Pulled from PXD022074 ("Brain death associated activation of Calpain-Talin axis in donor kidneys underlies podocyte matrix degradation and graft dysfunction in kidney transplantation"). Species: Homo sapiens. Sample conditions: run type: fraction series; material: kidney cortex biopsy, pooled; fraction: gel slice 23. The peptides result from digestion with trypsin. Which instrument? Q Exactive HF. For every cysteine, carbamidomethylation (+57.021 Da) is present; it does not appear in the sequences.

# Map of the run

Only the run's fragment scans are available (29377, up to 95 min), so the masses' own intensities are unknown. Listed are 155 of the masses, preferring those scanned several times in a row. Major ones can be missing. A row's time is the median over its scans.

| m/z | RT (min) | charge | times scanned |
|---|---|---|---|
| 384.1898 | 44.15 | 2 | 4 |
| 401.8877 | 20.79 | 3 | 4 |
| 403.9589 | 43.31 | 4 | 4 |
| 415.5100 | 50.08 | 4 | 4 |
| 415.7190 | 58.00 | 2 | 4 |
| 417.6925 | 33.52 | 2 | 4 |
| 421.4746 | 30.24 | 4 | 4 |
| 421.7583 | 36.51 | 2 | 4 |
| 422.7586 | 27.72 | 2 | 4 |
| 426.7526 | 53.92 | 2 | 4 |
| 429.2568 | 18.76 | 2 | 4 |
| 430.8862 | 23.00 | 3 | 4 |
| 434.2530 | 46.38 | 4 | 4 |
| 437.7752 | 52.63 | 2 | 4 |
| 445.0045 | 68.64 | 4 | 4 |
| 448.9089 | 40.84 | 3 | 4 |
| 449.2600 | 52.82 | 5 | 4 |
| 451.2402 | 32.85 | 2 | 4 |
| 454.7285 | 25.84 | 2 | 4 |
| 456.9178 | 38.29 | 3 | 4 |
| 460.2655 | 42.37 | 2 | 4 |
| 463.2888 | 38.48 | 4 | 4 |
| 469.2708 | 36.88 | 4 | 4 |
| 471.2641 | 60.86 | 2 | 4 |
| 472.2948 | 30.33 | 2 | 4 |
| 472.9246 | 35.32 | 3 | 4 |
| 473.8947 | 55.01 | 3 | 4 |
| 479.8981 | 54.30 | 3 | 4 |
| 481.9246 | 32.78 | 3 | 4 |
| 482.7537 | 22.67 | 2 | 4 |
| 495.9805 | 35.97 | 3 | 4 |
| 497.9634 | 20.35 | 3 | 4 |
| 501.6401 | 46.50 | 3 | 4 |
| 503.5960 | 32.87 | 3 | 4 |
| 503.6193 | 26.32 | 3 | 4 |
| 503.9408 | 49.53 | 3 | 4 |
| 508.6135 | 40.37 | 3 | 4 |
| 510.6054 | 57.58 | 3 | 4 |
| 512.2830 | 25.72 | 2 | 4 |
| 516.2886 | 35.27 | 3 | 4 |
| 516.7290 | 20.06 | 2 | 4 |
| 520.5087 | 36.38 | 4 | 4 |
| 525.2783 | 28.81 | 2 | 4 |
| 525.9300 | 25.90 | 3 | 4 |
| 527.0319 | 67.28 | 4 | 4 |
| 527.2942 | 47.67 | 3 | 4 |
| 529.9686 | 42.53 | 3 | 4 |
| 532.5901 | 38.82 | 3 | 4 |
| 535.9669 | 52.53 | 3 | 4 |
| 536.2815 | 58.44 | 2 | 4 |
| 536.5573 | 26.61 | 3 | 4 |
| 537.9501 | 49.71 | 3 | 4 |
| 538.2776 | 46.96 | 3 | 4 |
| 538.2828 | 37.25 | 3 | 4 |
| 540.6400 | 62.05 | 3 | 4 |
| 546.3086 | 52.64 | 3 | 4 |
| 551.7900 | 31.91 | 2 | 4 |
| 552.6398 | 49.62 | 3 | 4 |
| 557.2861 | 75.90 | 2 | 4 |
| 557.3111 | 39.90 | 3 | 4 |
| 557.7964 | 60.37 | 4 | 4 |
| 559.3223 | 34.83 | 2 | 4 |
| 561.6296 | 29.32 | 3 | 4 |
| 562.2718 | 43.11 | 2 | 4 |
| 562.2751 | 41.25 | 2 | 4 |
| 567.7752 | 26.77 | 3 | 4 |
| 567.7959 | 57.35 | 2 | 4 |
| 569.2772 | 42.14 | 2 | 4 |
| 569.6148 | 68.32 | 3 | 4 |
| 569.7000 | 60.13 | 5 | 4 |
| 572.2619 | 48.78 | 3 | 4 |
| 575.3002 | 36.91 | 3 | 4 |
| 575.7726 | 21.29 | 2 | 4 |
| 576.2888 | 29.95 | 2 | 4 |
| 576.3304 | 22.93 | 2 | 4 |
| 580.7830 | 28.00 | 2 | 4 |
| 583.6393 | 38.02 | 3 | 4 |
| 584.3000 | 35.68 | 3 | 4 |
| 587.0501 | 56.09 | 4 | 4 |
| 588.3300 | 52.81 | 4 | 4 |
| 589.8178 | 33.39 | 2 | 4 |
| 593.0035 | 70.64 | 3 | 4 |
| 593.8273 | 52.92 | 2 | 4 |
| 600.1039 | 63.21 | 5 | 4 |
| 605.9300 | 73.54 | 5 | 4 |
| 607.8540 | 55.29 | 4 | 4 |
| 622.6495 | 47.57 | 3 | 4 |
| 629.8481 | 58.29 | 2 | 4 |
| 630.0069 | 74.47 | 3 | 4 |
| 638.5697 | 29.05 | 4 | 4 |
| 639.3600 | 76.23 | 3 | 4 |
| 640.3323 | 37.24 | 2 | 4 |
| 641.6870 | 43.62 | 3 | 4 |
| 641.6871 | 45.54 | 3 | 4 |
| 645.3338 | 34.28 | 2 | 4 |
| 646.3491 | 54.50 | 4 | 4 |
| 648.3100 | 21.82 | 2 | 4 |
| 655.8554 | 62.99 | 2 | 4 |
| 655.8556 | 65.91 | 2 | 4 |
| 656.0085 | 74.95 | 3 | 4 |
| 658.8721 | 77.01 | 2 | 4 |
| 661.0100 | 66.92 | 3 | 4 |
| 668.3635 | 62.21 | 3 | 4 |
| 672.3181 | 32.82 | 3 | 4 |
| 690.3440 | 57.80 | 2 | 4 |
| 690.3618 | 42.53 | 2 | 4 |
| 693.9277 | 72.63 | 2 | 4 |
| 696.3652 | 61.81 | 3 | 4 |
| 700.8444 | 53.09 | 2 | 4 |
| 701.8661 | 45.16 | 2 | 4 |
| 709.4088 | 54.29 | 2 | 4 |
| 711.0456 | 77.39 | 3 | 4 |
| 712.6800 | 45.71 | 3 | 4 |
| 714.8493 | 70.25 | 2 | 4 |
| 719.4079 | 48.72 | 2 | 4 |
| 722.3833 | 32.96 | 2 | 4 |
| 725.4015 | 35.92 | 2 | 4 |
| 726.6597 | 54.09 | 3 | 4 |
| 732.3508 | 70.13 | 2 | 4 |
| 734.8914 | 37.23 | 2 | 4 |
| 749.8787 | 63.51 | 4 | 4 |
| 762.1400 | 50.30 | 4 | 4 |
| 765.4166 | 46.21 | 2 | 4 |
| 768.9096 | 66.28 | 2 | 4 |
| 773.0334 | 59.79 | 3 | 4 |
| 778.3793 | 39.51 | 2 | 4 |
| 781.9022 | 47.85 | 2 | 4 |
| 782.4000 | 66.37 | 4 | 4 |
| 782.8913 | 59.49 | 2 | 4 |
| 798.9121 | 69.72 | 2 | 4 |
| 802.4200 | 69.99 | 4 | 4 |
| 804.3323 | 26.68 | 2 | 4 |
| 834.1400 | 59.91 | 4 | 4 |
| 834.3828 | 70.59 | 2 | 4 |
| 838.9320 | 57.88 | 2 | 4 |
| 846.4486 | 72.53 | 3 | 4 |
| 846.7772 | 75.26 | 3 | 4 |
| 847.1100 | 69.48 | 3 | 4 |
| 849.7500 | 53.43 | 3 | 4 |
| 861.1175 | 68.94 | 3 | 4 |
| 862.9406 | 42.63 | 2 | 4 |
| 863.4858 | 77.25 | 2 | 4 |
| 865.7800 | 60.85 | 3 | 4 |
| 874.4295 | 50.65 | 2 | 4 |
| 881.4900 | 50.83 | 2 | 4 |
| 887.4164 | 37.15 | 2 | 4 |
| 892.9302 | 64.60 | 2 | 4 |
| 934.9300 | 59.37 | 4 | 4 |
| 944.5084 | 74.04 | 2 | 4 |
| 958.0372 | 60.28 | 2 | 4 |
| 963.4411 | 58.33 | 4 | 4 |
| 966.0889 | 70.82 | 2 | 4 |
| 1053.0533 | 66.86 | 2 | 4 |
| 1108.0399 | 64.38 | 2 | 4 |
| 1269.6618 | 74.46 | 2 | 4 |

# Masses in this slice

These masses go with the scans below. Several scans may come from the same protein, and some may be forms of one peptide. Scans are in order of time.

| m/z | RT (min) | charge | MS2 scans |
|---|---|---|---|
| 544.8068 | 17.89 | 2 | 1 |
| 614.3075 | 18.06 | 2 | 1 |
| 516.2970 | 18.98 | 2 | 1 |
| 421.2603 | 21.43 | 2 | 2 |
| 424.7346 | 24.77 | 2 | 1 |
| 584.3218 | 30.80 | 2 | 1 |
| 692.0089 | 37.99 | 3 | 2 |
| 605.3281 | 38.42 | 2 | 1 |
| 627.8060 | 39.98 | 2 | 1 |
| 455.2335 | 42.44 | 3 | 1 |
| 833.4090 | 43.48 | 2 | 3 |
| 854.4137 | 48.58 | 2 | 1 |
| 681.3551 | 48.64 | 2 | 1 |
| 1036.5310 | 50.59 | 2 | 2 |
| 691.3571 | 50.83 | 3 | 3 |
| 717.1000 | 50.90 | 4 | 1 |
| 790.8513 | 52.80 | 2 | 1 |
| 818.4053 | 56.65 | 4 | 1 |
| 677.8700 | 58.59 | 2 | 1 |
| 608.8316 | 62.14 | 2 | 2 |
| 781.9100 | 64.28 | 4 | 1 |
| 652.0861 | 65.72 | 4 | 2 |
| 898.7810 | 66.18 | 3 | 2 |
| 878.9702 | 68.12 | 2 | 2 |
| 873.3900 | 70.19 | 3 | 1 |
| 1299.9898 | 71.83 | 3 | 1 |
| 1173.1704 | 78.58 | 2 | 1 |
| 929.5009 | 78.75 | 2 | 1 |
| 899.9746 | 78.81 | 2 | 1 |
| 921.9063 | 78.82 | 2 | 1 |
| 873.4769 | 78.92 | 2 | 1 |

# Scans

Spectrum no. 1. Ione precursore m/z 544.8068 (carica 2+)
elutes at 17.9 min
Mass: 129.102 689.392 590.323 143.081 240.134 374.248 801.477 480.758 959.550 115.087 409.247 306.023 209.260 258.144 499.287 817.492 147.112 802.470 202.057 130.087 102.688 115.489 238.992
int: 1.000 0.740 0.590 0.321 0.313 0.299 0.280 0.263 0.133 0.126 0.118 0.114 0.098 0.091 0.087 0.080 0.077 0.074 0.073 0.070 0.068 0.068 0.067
Fragment ions:
mz,ion
147.11,y1
374.25,y3
590.32,y5
689.39,y6
817.49,y7
409.25,y7(2+)
143.08,b2
499.29,b5
129.10,y1-H2O
130.09,y1-NH3
115.09,a2
240.13,internal-EK-H2O
258.14,internal-EK
Proposed sequence: AAEKVSEARK 0.99
Protein: V-type proton ATPase subunit G 1 (ATP6V1G1, O75348)

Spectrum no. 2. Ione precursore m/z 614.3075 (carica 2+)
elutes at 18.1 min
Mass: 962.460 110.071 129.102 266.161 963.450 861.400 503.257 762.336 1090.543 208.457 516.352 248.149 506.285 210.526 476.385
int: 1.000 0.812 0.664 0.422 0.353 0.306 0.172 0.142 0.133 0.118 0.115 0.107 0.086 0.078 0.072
Fragment ions:
mz,ion
503.26,y4
762.34,y7
861.40,y8
962.46,y9
1090.54,y10
266.16,b2
248.15,b2-H2O
110.07,Imm-H
Proposed sequence: HKTVGSDEAQR 0.99
Protein: Succinate dehydrogenase assembly factor 3, mitochondrial (SDHAF3, Q9NRP4)

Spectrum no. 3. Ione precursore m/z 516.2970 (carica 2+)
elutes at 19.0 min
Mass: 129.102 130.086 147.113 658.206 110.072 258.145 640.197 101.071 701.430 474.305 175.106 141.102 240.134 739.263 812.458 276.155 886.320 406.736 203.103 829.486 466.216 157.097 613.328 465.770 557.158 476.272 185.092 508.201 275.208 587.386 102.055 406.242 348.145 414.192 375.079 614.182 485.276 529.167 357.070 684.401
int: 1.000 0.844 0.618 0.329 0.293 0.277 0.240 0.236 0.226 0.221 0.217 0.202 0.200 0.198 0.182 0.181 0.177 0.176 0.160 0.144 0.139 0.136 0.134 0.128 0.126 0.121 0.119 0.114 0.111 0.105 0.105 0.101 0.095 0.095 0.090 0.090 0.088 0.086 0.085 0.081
Fragment ions:
mz,ion
147.11,y1
275.21,y2
474.31,y4
587.39,y5
701.43,y6
829.49,y7
465.77,y8(2+)
203.10,b2
129.10,y1-H2O
130.09,y1-NH3
684.40,y6-NH3
812.46,y7-NH3
406.74,y7-NH3(2+)
185.09,b2-H2O
175.11,a2
101.07,Imm-Q
Proposed sequence: TTQNLAQKK 0.99
Protein: Vesicle-associated membrane protein 5 (VAMP5, O95183)

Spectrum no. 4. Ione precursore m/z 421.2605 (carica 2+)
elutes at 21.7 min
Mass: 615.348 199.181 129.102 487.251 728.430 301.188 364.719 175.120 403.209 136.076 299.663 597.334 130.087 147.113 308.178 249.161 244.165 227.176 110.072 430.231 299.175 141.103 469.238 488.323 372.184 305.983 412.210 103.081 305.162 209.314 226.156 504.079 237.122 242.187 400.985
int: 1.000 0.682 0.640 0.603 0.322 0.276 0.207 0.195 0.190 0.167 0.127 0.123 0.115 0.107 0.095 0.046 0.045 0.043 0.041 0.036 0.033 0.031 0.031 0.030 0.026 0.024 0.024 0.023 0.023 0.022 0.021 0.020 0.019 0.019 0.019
Fragment ions:
mz,ion
147.11,y1
244.17,y2
301.19,y3
430.23,y4
487.25,y5
615.35,y6
308.18,y6(2+)
728.43,y7
364.72,y7(2+)
227.18,b2
129.10,y1-H2O
130.09,y1-NH3
226.16,y2-H2O
469.24,y5-H2O
597.33,y6-H2O
299.18,y6-H2O(2+)
299.66,y6-NH3(2+)
199.18,a2
242.19,internal-LK
Proposed sequence: LLKGEGPK 0.99
Protein: Cellular retinoic acid-binding protein 2 (CRABP2, P29373)

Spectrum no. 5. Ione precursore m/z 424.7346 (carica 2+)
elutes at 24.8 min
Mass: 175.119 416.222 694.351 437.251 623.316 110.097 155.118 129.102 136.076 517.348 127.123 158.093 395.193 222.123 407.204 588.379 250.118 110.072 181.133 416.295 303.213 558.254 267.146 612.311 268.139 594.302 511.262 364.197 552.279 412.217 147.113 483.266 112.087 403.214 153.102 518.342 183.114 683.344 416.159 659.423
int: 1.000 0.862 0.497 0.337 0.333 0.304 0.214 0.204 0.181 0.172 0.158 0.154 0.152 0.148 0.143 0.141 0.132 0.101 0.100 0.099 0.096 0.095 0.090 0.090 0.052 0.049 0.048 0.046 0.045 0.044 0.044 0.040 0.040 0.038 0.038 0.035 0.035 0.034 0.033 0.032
Fragment ions:
mz,ion
175.12,y1
437.25,y3
552.28,y4
623.32,y5
694.35,y6
155.12,b1
412.22,b4
158.09,y1-NH3
395.19,b4-NH3
558.25,b5-NH3
127.12,a1
416.22,prec-NH3(2+)
112.09,Imm-R-NH3
136.08,Imm-Y
Proposed sequence: (+26)-KAADYVR 0.90
Protein: Mitochondrial pyruvate carrier 1 (MPC1, Q9Y5U8)

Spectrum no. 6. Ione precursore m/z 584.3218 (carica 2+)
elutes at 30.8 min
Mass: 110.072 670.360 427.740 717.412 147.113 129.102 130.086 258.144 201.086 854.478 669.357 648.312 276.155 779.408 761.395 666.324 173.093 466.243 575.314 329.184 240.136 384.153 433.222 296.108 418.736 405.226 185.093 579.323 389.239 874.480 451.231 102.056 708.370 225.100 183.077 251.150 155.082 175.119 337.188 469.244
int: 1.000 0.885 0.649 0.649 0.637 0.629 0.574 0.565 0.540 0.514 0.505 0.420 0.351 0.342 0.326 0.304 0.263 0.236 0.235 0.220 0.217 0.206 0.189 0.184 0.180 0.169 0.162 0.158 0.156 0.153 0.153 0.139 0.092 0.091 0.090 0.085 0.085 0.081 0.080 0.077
Fragment ions:
mz,ion
147.11,y1
276.16,y2
389.24,y3
717.41,y6
854.48,y7
427.74,y7(2+)
201.09,b2
451.23,b4
666.32,b6
779.41,b7
129.10,y1-H2O
130.09,y1-NH3
258.14,y2-H2O
418.74,y7-H2O(2+)
183.08,b2-H2O
433.22,b4-H2O
648.31,b6-H2O
761.40,b7-H2O
874.48,b8-H2O
102.06,a1
173.09,a2
575.31,prec-H2O(2+)
225.10,internal-HS
251.15,internal-IH
329.18,internal-SQL
466.24,internal-IHSQ
110.07,Imm-H
Proposed sequence: EAIHSQLLEK 0.99
Protein: Prefoldin subunit 1 (PFDN1, O60925)

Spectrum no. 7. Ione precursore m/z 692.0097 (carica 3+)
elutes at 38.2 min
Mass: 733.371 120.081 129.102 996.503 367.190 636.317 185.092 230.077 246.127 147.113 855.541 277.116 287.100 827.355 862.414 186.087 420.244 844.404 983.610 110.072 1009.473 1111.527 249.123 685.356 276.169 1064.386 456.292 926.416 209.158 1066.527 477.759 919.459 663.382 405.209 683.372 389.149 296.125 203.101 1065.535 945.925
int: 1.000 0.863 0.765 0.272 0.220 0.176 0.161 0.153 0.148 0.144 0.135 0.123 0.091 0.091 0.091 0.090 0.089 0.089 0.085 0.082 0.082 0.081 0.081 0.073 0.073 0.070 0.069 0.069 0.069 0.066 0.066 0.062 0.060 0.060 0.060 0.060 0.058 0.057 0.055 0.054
Fragment ions:
mz,ion
147.11,y1
420.24,y4
636.32,y6
733.37,y7
367.19,y7(2+)
862.41,y8
1009.47,y9
276.17,b2
405.21,b3
1065.54,b9
129.10,y1-H2O
844.40,y8-H2O
919.46,b8-H2O
185.09,internal-PS
186.09,internal-GQ
203.10,internal-TT
249.12,internal-FE-CO
277.12,internal-FE
120.08,Imm-F
Proposed sequence: FKEKFEAGQFEPSETTAK 0.90
Protein: Cytochrome c oxidase assembly factor 6 homolog (COA6, Q5JTJ3)

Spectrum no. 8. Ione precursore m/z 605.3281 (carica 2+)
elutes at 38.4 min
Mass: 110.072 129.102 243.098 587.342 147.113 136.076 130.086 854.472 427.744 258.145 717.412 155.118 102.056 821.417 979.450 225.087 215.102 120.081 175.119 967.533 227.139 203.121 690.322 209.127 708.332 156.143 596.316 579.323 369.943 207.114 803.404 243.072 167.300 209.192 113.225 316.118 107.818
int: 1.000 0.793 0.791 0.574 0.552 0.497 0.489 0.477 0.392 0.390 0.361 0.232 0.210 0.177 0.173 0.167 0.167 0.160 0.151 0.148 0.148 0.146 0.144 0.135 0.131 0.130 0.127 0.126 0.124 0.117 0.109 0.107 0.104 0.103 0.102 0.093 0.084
Relative to scan 6, the neutral mass is about 42.01 Da heavier. Recurring here: that scan's y1, y6, y7 and y7(2+). Shifted by that mass: that scan's b2 to 243.10, b6 to 708.33, b7 to 821.42.
Fragment ions:
mz,ion
147.11,y1
717.41,y6
854.47,y7
427.74,y7(2+)
243.10,b2
708.33,b6
821.42,b7
129.10,y1-H2O
130.09,y1-NH3
258.15,y2-H2O
225.09,b2-H2O
690.32,b6-H2O
803.40,b7-H2O
215.10,a2
102.06,Imm-E
110.07,Imm-H
Proposed sequence: (ac)-EAIHSQLLEK 0.75
Protein: Prefoldin subunit 1 (PFDN1, O60925), if the peptide is right

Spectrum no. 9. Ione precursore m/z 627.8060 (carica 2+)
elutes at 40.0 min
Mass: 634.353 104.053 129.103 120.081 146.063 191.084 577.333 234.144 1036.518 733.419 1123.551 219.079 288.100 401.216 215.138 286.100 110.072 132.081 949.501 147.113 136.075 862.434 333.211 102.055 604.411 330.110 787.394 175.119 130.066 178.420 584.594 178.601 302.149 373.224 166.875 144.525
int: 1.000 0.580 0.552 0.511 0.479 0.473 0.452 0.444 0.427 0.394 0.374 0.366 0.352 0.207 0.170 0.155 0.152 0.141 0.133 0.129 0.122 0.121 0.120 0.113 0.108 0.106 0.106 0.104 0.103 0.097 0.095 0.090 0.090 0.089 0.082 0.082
Fragment ions:
mz,ion
147.11,y1
234.14,y2
333.21,y3
577.33,y5
634.35,y6
733.42,y7
949.50,y9
1036.52,y10
1123.55,y11
219.08,b2
129.10,y1-H2O
288.10,b3-H2O
191.08,a2
302.15,internal-GPF
401.22,internal-VGPF
102.06,Imm-E
104.05,Imm-M
120.08,Imm-F
Proposed sequence: MSSSEVGPFVSK 0.99
Protein: Methylglutaconyl-CoA hydratase, mitochondrial (AUH, Q13825)

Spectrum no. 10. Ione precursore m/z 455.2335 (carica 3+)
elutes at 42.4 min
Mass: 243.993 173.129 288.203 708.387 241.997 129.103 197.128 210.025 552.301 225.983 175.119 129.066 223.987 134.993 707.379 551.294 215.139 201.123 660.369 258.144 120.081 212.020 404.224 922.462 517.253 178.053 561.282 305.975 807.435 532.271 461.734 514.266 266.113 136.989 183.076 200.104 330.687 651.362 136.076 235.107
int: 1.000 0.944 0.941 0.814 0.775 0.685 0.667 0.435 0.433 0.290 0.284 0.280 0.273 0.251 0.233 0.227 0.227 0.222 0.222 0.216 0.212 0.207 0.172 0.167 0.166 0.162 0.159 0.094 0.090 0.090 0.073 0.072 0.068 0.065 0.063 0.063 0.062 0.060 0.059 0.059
Fragment ions:
mz,ion
175.12,y1
288.20,y2
532.27,y4
660.37,y5
330.69,y5(2+)
807.44,y6
404.22,y6(2+)
922.46,y7
461.73,y7(2+)
561.28,y9(2+)
514.27,y4-H2O
517.25,y8-NH3(2+)
215.14,a2
120.08,Imm-F
Proposed sequence: EIAQDFKT(fo)DLR 0.90
Protein: Histone H3.3 (H3-3A, P84243) (or a close relative)

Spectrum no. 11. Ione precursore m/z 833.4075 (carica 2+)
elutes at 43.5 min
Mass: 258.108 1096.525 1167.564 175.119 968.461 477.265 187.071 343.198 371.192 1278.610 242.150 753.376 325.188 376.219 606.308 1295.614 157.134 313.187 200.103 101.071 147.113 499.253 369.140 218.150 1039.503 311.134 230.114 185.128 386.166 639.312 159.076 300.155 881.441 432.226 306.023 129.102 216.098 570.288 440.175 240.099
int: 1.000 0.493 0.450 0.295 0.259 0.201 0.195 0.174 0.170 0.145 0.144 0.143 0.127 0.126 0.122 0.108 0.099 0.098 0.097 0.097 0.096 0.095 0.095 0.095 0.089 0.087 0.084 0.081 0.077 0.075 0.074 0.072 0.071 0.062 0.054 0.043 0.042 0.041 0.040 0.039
Fragment ions:
mz,ion
147.11,y1
218.15,y2
376.22,y4
477.27,y5
606.31,y6
753.38,y7
881.44,y8
968.46,y9
1039.50,y10
1096.53,y11
1167.56,y12
1295.61,y13
187.07,b2
258.11,b3
371.19,b4
499.25,b5
570.29,b6
129.10,y1-H2O
639.31,y13-H2O(2+)
240.10,b3-H2O
159.08,a2
230.11,a3
343.20,a4
157.13,internal-AL-CO
185.13,internal-AL
200.10,internal-QA
216.10,internal-SQ
242.15,internal-LQ
300.16,internal-DAL
313.19,internal-ALQ
101.07,Imm-Q
Proposed sequence: ADALQAGASQFETSAAK 0.99
Protein: Vesicle-associated membrane protein 3 (VAMP3, Q15836) (or a close relative)

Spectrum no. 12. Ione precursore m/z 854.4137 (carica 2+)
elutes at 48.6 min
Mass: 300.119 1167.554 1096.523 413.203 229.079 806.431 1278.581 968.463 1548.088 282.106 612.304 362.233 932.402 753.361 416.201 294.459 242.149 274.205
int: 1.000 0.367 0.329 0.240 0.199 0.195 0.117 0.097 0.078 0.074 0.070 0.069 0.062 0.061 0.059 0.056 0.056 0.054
Fragment ions:
mz,ion
968.46,y9
1096.52,y11
1167.55,y12
229.08,b2
300.12,b3
413.20,b4
612.30,b6
1278.58,y13-NH3
282.11,b3-H2O
242.15,internal-LQ
Proposed sequence: (ac)-ADALQAGASQFETSAAK 0.40
Protein: Vesicle-associated membrane protein 3 (VAMP3, Q15836) (or a close relative), if the peptide is right

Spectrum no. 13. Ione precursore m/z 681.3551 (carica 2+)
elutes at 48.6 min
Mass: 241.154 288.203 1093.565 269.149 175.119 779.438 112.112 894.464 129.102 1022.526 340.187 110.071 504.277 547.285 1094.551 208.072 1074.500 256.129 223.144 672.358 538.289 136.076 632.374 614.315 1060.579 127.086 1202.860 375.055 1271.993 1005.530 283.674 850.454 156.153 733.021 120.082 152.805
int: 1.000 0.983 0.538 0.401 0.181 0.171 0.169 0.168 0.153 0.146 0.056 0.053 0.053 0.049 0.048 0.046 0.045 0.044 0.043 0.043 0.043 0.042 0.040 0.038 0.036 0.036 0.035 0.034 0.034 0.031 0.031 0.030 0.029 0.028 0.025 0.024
Fragment ions:
mz,ion
175.12,y1
288.20,y2
504.28,y4
632.37,y5
779.44,y6
894.46,y7
1022.53,y8
1093.57,y9
547.29,y9(2+)
269.15,b2
340.19,b3
1074.50,b9
241.15,a2
672.36,prec-H2O(2+)
120.08,Imm-F
Proposed sequence: (+26)-EIAQDFKTDLR 0.85
Protein: Histone H3.3 (H3-3A, P84243) (or a close relative)

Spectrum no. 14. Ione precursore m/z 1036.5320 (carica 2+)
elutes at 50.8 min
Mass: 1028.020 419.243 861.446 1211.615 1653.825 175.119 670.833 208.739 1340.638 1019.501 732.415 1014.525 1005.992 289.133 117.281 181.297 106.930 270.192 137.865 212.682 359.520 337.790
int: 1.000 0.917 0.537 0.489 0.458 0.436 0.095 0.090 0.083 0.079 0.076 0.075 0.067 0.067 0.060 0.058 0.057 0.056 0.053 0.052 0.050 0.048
Fragment ions:
mz,ion
175.12,y1
419.24,y3
732.42,y6
861.45,y7
270.19,b2
1211.62,b10
1340.64,b11
670.83,b11(2+)
1653.83,b14
289.13,y2-NH3
1028.02,prec-NH3(2+)
Proposed sequence: RLQQTQNQVDEVVDIMR 0.90
Protein: Vesicle-associated membrane protein 3 (VAMP3, Q15836)

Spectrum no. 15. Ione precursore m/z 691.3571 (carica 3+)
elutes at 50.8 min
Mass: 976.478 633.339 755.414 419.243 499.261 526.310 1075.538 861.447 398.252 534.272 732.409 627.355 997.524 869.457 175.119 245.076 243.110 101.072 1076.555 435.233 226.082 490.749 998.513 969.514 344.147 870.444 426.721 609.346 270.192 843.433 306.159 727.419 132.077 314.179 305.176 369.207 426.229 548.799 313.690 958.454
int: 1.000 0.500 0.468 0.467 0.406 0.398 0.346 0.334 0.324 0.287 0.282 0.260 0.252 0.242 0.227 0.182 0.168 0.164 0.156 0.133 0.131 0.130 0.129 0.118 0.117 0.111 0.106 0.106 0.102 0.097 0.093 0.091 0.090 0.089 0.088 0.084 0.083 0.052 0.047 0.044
The same neutral mass as scan 14, at another charge and at about the same time. Shared peaks include that scan's b2, y1, y3, y6 and y7.
Fragment ions:
mz,ion
175.12,y1
306.16,y2
419.24,y3
534.27,y4
633.34,y5
732.41,y6
861.45,y7
976.48,y8
1075.54,y9
270.19,b2
398.25,b3
526.31,b4
627.36,b5
314.18,b5(2+)
755.41,b6
869.46,b7
435.23,b7(2+)
997.52,b8
499.26,b8(2+)
548.80,b9(2+)
843.43,y7-H2O
958.45,y8-H2O
609.35,b5-H2O
305.18,b5-H2O(2+)
369.21,b6-H2O(2+)
426.23,b7-H2O(2+)
426.72,b7-NH3(2+)
490.75,b8-NH3(2+)
727.42,a6
243.11,internal-QN
245.08,internal-DE
344.15,internal-VDE
101.07,Imm-Q
Proposed sequence: RLQQTQNQVDEVVDIMR 0.99
Protein: Vesicle-associated membrane protein 3 (VAMP3, Q15836)

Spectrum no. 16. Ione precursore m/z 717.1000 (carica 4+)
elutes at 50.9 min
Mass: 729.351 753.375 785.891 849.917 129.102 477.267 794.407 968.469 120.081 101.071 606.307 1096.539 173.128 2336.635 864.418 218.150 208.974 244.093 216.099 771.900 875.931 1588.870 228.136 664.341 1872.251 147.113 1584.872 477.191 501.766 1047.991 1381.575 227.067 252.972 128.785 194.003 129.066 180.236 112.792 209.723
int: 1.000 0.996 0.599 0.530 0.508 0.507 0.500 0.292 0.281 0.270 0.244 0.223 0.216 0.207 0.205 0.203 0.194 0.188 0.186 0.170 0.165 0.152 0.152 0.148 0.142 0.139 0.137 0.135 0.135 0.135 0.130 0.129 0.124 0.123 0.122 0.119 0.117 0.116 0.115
Compared with scan 11, the neutral mass is about 1199.57 Da heavier. Recurring here: that scan's y1, y2, y5, y6, y7, y9 and y11.
Fragment ions:
mz,ion
147.11,y1
218.15,y2
477.27,y5
606.31,y6
753.38,y7
968.47,y9
1096.54,y11
244.09,b2
729.35,b13(2+)
785.89,b14(2+)
849.92,b15(2+)
129.10,y1-H2O
864.42,y8-NH3
227.07,b2-NH3
216.10,a2
129.07,internal-AG
101.07,Imm-Q
120.08,Imm-F
Proposed sequence: DQKLSELDDRADALQAGASQFETSAAK 0.90
Protein: Vesicle-associated membrane protein 3 (VAMP3, Q15836) (or a close relative)

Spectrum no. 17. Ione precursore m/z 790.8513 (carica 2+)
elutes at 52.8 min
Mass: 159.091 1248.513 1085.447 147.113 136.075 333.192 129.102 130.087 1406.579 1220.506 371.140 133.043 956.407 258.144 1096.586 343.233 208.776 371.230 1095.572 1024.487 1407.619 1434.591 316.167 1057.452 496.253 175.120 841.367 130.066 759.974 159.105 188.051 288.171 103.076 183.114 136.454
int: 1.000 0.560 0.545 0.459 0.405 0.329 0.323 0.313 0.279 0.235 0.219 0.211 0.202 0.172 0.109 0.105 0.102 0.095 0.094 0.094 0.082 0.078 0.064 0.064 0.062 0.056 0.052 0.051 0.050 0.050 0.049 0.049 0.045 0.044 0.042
Fragment ions:
mz,ion
147.11,y1
333.19,y2
496.25,y3
1024.49,y8
371.14,b3
841.37,b7
956.41,b8
1085.45,b9
1248.51,b10
1434.59,b11
129.10,y1-H2O
130.09,y1-NH3
316.17,y2-NH3
183.11,a2
1057.45,a9
133.04,Imm-C(cam)
136.08,Imm-Y
159.09,Imm-W
Proposed sequence: (pyro)-QVCWGARDEYWK 0.99
Protein: Cytochrome c oxidase assembly factor 6 homolog (COA6, Q5JTJ3)

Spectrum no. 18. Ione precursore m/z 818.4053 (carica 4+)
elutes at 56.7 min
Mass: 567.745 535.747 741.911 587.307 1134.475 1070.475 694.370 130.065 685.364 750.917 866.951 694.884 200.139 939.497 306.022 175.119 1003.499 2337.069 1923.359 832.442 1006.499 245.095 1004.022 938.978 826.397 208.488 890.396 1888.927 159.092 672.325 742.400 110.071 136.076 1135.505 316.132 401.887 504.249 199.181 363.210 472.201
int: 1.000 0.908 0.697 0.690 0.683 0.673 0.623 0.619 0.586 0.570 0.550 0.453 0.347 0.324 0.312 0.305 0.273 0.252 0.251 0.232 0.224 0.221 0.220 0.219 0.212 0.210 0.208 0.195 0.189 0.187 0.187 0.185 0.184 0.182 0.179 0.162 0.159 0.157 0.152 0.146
Fragment ions:
mz,ion
175.12,y1
472.20,y3
672.33,y5
890.40,y7
1134.48,y9
567.75,y9(2+)
939.50,b9
587.31,b11(2+)
694.37,b13(2+)
750.92,b14(2+)
832.44,b15(2+)
826.40,y7-CH4SO
535.75,y9-CH4SO(2+)
685.36,b13-H2O(2+)
741.91,b14-H2O(2+)
742.40,b14-NH3(2+)
866.95,b16-H2O(2+)
1003.50,b18-H2O(2+)
1004.02,b18-NH3(2+)
200.14,a2
245.10,internal-PM(ox)
316.13,internal-PM(ox)A
110.07,Imm-H
136.08,Imm-Y
159.09,Imm-W
Proposed sequence: NIGSNRPLSPHITIYSWSLPM(ox)AM(ox)SICHR 0.90
Protein: Succinate dehydrogenase cytochrome b560 subunit, mitochondrial (SDHC, Q99643)

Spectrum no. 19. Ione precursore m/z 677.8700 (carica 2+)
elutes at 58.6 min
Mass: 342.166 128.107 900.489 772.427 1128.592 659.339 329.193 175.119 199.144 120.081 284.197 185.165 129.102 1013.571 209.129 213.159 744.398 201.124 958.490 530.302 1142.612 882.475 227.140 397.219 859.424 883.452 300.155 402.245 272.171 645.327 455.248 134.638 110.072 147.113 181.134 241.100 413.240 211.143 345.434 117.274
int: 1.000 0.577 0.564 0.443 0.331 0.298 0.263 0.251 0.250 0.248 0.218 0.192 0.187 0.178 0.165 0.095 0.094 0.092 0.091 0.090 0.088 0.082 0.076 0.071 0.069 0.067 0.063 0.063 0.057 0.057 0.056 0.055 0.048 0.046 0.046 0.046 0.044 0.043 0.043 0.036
Fragment ions:
mz,ion
175.12,y1
402.25,y3
530.30,y4
659.34,y5
772.43,y6
900.49,y7
1013.57,y8
1128.59,y9
227.14,b2
342.17,b3
455.25,b4
882.48,y7-H2O
883.45,y7-NH3
209.13,b2-H2O
128.11,a1
199.14,a2
300.16,internal-ADI
Proposed sequence: (ac)-LADIQIEQLNR 0.85
Protein: Prefoldin subunit 1 (PFDN1, O60925)

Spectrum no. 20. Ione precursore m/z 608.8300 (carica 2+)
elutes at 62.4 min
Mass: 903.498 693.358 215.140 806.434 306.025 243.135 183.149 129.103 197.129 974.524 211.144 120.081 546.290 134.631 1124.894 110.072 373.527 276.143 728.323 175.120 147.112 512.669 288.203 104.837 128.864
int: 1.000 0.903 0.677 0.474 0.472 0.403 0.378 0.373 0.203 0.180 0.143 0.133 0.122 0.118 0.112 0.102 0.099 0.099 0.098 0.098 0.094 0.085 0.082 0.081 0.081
Fragment ions:
mz,ion
175.12,y1
288.20,y2
546.29,y4
693.36,y5
806.43,y6
903.50,y7
974.52,y8
243.14,b2
215.14,a2
183.15,internal-PL-CO
211.14,internal-PL
120.08,Imm-F
Proposed sequence: ELAPLFEELR 0.99
Protein: Ragulator complex protein LAMTOR3 (LAMTOR3, Q9UHA4)

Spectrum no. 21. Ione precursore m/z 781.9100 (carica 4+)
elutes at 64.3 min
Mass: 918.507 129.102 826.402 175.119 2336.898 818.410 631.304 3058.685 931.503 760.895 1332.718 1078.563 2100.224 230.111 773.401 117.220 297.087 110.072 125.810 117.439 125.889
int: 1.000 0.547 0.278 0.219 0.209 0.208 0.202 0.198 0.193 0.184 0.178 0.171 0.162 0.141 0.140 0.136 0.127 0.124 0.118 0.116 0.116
Fragment ions: no ion series assigned
Proposed sequence: not identified

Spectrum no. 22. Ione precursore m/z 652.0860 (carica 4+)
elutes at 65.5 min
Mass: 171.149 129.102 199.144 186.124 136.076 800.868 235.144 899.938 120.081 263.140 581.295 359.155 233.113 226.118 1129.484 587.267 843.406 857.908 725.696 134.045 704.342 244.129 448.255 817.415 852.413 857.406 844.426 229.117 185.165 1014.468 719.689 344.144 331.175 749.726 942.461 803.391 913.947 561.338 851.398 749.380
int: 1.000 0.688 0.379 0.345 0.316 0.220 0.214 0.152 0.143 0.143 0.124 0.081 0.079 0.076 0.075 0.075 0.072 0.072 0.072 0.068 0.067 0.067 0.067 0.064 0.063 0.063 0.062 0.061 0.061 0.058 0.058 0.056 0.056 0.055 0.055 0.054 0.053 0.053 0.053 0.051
Fragment ions: no ion series assigned
Proposed sequence: no confident match

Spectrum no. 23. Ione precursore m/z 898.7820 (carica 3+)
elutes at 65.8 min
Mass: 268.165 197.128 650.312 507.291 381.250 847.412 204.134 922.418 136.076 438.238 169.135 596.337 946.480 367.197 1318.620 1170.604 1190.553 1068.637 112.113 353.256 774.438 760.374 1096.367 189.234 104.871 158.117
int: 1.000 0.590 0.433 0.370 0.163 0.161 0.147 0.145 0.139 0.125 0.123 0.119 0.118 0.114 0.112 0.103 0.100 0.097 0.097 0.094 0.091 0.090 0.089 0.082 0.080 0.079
Fragment ions:
mz,ion
204.13,y2
367.20,y3
438.24,y4
650.31,y6
1190.55,y11
1318.62,y13
922.42,y18(2+)
197.13,b2
268.17,b3
381.25,b4
596.34,b7
507.29,b6-H2O
112.11,a1
169.14,a2
353.26,a4
136.08,Imm-Y
Proposed sequence: (+26)-LGALSGAAALGFASYGAHGAQFPDAYGK 0.40
Protein: Transmembrane protein 256 (TMEM256, Q8N2U0), if the peptide is right

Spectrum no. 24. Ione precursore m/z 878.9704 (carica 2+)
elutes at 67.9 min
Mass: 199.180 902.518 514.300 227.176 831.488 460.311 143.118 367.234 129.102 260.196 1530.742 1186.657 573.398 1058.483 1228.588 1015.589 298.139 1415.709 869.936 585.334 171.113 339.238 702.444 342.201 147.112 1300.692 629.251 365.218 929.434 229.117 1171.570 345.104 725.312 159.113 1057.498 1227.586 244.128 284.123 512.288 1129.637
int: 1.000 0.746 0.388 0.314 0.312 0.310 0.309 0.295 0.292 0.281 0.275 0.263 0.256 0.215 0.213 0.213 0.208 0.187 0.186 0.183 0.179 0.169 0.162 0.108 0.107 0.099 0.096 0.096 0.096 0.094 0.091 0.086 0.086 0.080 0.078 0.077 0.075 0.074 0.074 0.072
Fragment ions:
mz,ion
147.11,y1
260.20,y2
460.31,y4
573.40,y5
702.44,y6
831.49,y7
902.52,y8
1015.59,y9
1129.64,y10
1186.66,y11
1300.69,y12
1415.71,y13
1530.74,y14
227.18,b2
342.20,b3
129.10,y1-H2O
585.33,y11-NH3(2+)
725.31,b7-NH3
199.18,a2
229.12,internal-LD
345.10,internal-DDN
Proposed sequence: LLDDNGNIAEELSILK 0.99
Protein: Selenoprotein F (SELENOF, O60613)

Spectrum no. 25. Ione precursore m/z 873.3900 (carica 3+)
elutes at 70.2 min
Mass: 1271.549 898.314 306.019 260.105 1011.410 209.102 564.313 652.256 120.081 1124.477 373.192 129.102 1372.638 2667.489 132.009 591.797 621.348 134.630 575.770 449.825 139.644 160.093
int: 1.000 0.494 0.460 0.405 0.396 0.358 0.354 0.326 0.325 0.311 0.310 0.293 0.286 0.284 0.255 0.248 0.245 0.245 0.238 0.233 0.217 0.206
Fragment ions:
mz,ion
652.26,y5
898.31,y7
1011.41,y8
1124.48,y9
1271.55,y10
120.08,Imm-F
Proposed sequence: N(deam)GNQAFNEDNLKFILMDCMEGR picked at isotope +1 0.20; alternatively NGN(deam)QAFNEDNLKFILMDCMEGR picked at isotope +1 0.10; alternatively NGNQAFNEDN(deam)LKFILMDCMEGR picked at isotope +1 0.10; alternatively NGNQAFN(deam)EDNLKFILMDCMEGR picked at isotope +1 0.10
Protein: Ragulator complex protein LAMTOR2 (LAMTOR2, Q9Y2Q5), if the peptide is right

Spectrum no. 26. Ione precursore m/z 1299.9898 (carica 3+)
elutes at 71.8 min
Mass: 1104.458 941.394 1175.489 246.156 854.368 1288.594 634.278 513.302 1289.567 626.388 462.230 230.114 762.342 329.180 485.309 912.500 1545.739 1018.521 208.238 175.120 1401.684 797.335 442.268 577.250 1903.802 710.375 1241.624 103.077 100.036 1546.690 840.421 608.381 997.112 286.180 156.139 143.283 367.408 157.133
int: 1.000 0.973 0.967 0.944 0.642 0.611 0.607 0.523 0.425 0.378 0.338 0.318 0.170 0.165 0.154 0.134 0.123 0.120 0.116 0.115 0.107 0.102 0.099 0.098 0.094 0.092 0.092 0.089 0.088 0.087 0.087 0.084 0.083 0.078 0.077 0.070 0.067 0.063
Fragment ions:
mz,ion
175.12,y1
246.16,y2
462.23,y4
577.25,y5
634.28,y6
797.34,y7
854.37,y8
941.39,y9
1104.46,y10
1175.49,y11
1288.59,y12
1401.68,y13
1545.74,y15
286.18,b3
513.30,b5
626.39,b6
912.50,b9
1241.62,b13
608.38,b6-H2O
157.13,a2
485.31,a5
230.11,internal-TQ
329.18,internal-TQV
442.27,internal-LTQV
Proposed sequence: ALTQVLSQANTGGVQSTLLLNNEGSLLAYSGYGDTDAR 0.90
Protein: Ragulator complex protein LAMTOR2 (LAMTOR2, Q9Y2Q5)

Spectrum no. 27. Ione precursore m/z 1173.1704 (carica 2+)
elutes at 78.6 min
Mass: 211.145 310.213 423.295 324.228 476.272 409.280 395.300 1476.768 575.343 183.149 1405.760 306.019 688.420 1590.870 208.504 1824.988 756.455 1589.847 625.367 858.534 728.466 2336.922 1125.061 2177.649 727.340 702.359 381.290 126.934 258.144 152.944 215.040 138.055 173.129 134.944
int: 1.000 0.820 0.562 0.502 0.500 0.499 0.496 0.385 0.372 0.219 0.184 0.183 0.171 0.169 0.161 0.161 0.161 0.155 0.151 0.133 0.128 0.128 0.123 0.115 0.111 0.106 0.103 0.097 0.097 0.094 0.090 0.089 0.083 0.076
Fragment ions:
mz,ion
476.27,y4
575.34,y5
688.42,y6
858.53,y8
1405.76,y14
1476.77,y15
1589.85,y16
211.15,b2
324.23,b3
423.30,b4
756.46,b7
258.14,y2-H2O
183.15,a2
395.30,a4
728.47,a7
310.21,internal-PLV
409.28,internal-PLVV
Proposed sequence: LPLVVSFIASSSANTGLIVSLEK 0.90
Protein: Ragulator complex protein LAMTOR3 (LAMTOR3, Q9UHA4)

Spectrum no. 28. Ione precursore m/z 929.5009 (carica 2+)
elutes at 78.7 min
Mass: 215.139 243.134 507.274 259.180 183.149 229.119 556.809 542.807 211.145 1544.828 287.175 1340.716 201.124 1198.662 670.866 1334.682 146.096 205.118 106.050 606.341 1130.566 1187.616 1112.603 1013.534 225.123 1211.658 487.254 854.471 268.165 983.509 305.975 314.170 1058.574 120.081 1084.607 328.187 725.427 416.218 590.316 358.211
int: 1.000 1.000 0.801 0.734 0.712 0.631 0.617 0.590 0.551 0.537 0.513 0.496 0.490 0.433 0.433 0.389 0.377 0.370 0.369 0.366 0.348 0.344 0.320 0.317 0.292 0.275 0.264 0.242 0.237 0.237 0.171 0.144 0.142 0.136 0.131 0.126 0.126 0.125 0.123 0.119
Against scan 20, the neutral mass is about 641.34 Da heavier. Recurring here: scan 20's b2. Moved by the same mass: that scan's y4 to 1187.62 (y10 here), y5 to 1334.68 (y11 here), y7 to 1544.83 (y13 here).
Fragment ions:
mz,ion
106.05,y1
205.12,y2
1058.57,y9
1187.62,y10
1334.68,y11
1544.83,y13
243.13,b2
314.17,b3
1198.66,b10
225.12,b2-H2O
215.14,a2
328.19,internal-VVE
358.21,internal-PLF
487.25,internal-PLFE
120.08,Imm-F
Proposed sequence: ELAPLFEELRQVVEVS 0.99
Protein: Ragulator complex protein LAMTOR3 (LAMTOR3, Q9UHA4)

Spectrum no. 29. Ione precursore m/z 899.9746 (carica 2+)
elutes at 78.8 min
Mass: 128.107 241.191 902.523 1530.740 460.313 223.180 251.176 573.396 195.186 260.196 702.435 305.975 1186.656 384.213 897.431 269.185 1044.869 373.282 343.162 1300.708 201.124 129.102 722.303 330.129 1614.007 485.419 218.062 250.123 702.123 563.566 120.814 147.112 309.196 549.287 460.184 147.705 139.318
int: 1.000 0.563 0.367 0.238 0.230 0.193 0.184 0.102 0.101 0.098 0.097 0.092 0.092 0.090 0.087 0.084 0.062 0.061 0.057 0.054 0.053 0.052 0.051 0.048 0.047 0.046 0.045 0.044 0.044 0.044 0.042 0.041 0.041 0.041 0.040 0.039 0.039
Compared with scan 24, this peptide measures about 42.01 Da heavier. Recurring here: that scan's y2, y4, y5, y6, y8, y11, y12 and y14. Moved by the same mass: scan 24's b2 to 269.19, b3 to 384.21.
Fragment ions:
mz,ion
147.11,y1
260.20,y2
373.28,y3
460.31,y4
573.40,y5
702.44,y6
902.52,y8
1186.66,y11
1300.71,y12
1530.74,y14
269.19,b2
384.21,b3
897.43,b8
129.10,y1-H2O
251.18,b2-H2O
128.11,a1
241.19,a2
201.12,internal-LS
330.13,internal-AEE
Proposed sequence: (ac)-LLDDNGNIAEELSILK 0.80
Protein: Selenoprotein F (SELENOF, O60613), if the peptide is right

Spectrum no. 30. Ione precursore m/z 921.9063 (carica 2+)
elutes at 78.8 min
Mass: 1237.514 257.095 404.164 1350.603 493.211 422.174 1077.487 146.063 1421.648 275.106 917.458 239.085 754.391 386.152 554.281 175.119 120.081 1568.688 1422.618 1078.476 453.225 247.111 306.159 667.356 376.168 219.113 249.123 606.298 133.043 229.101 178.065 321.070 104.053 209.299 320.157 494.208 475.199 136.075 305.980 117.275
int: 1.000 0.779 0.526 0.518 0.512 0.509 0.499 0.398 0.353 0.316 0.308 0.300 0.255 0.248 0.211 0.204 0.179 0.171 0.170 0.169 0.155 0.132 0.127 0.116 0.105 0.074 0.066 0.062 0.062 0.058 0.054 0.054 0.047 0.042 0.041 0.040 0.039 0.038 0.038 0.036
Fragment ions:
mz,ion
175.12,y1
306.16,y2
453.23,y3
554.28,y4
667.36,y5
754.39,y6
917.46,y7
1077.49,y8
1237.51,y9
1350.60,y10
1421.65,y11
1568.69,y12
275.11,b2
422.17,b3
493.21,b4
606.30,b5
257.10,b2-H2O
404.16,b3-H2O
475.20,b4-H2O
146.06,a1
247.11,a2
219.11,internal-FA
249.12,internal-TF
320.16,internal-TFA
321.07,internal-CC
104.05,Imm-M
120.08,Imm-F
133.04,Imm-C(cam)
136.08,Imm-Y
Proposed sequence: (ac)-MTFALCCYSLTFMR 0.85
Protein: Mitochondrial pyruvate carrier 1 (MPC1, Q9Y5U8)

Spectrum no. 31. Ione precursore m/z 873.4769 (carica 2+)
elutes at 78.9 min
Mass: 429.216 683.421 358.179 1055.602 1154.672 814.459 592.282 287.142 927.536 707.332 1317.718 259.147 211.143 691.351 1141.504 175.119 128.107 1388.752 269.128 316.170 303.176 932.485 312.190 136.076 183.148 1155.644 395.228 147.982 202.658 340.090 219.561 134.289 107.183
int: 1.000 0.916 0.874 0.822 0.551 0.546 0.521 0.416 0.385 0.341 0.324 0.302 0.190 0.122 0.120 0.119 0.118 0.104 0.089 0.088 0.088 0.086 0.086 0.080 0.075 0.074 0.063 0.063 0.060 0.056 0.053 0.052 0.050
Fragment ions:
mz,ion
175.12,y1
303.18,y2
683.42,y6
814.46,y7
927.54,y8
1055.60,y9
1154.67,y10
1317.72,y11
1388.75,y12
287.14,b2
358.18,b3
429.22,b4
592.28,b5
691.35,b6
932.49,b8
269.13,b2-H2O
259.15,a2
136.08,Imm-Y
Proposed sequence: (+26)-LM(ox)AAYVQLMPALVQR 0.90
Protein: Mitochondrial import inner membrane translocase subunit Tim10 B (TIMM10B, Q9Y5J6)

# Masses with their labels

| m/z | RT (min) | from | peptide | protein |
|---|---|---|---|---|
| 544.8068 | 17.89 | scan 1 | AAEKVSEARK | ATP6V1G1 |
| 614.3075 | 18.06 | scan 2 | HKTVGSDEAQR | SDHAF3 |
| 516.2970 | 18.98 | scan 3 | TTQNLAQKK | VAMP5 |
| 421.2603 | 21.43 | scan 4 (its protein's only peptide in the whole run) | LLKGEGPK | CRABP2 (rests on one peptide) |
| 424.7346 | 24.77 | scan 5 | (+26)-KAADYVR | MPC1 |
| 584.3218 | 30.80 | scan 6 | EAIHSQLLEK | PFDN1 |
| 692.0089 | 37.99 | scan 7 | FKEKFEAGQFEPSETTAK | COA6 |
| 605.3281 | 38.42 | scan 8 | (ac)-EAIHSQLLEK (uncertain) | PFDN1, if the peptide is right |
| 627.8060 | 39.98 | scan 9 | MSSSEVGPFVSK | AUH |
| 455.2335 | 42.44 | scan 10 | EIAQDFKT(fo)DLR | H3-3A (or a close relative) |
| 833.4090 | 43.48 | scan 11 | ADALQAGASQFETSAAK | VAMP3 (or a close relative) |
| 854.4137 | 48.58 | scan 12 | (ac)-ADALQAGASQFETSAAK (only a guess) | VAMP3 (or a close relative), if the peptide is right |
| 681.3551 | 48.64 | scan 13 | (+26)-EIAQDFKTDLR | H3-3A (or a close relative) |
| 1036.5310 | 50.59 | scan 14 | RLQQTQNQVDEVVDIMR | VAMP3 |
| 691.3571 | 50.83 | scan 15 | RLQQTQNQVDEVVDIMR | VAMP3 |
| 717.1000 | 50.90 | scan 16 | DQKLSELDDRADALQAGASQFETSAAK | VAMP3 (or a close relative) |
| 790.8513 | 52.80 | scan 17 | (pyro)-QVCWGARDEYWK | COA6 |
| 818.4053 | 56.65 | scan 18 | NIGSNRPLSPHITIYSWSLPM(ox)AM(ox)SICHR | SDHC |
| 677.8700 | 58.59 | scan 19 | (ac)-LADIQIEQLNR | PFDN1 |
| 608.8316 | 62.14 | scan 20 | ELAPLFEELR | LAMTOR3 |
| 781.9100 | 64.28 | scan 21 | unknown | - |
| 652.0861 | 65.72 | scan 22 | unknown | - |
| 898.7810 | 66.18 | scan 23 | (+26)-LGALSGAAALGFASYGAHGAQFPDAYGK (only a guess) | TMEM256, if the peptide is right |
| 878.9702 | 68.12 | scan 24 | LLDDNGNIAEELSILK | SELENOF |
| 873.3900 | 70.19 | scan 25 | N(deam)GNQAFNEDNLKFILMDCMEGR picked at isotope +1 (only a guess) | LAMTOR2, if the peptide is right |
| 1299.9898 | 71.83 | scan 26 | ALTQVLSQANTGGVQSTLLLNNEGSLLAYSGYGDTDAR | LAMTOR2 |
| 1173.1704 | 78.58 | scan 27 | LPLVVSFIASSSANTGLIVSLEK | LAMTOR3 |
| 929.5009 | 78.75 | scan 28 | ELAPLFEELRQVVEVS | LAMTOR3 |
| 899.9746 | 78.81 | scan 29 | (ac)-LLDDNGNIAEELSILK (uncertain) | SELENOF, if the peptide is right |
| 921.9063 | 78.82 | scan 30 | (ac)-MTFALCCYSLTFMR | MPC1 |
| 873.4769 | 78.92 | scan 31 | (+26)-LM(ox)AAYVQLMPALVQR | TIMM10B |

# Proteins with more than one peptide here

- Scans 5 and 30: 2 peptides of Mitochondrial pyruvate carrier 1 (MPC1, Q9Y5U8). These scans cover residues 8-14 and 55-68 of its 109 residues.
- Scans 6 and 19: 2 peptides of Prefoldin subunit 1 (PFDN1, O60925). These scans cover residues 29-39 and 74-83 of its 122 residues. Scan 8 may belong here too.
- Scans 7 and 17: 2 peptides of Cytochrome c oxidase assembly factor 6 homolog (COA6, Q5JTJ3). These scans cover residues 56-67 and 107-124 of its 125 residues.
- Scans 11, 14, 15 and 16: 3 peptides of Vesicle-associated membrane protein 3 (VAMP3, Q15836). These scans cover residues 14-30 and 40-66 of its 100 residues. 2 of the peptides could also come from a close relative. Scan 12 may belong here too.
- Scans 20, 27 and 28: 3 peptides of Ragulator complex protein LAMTOR3 (LAMTOR3, Q9UHA4). These scans cover residues 86-124 of its 124 residues.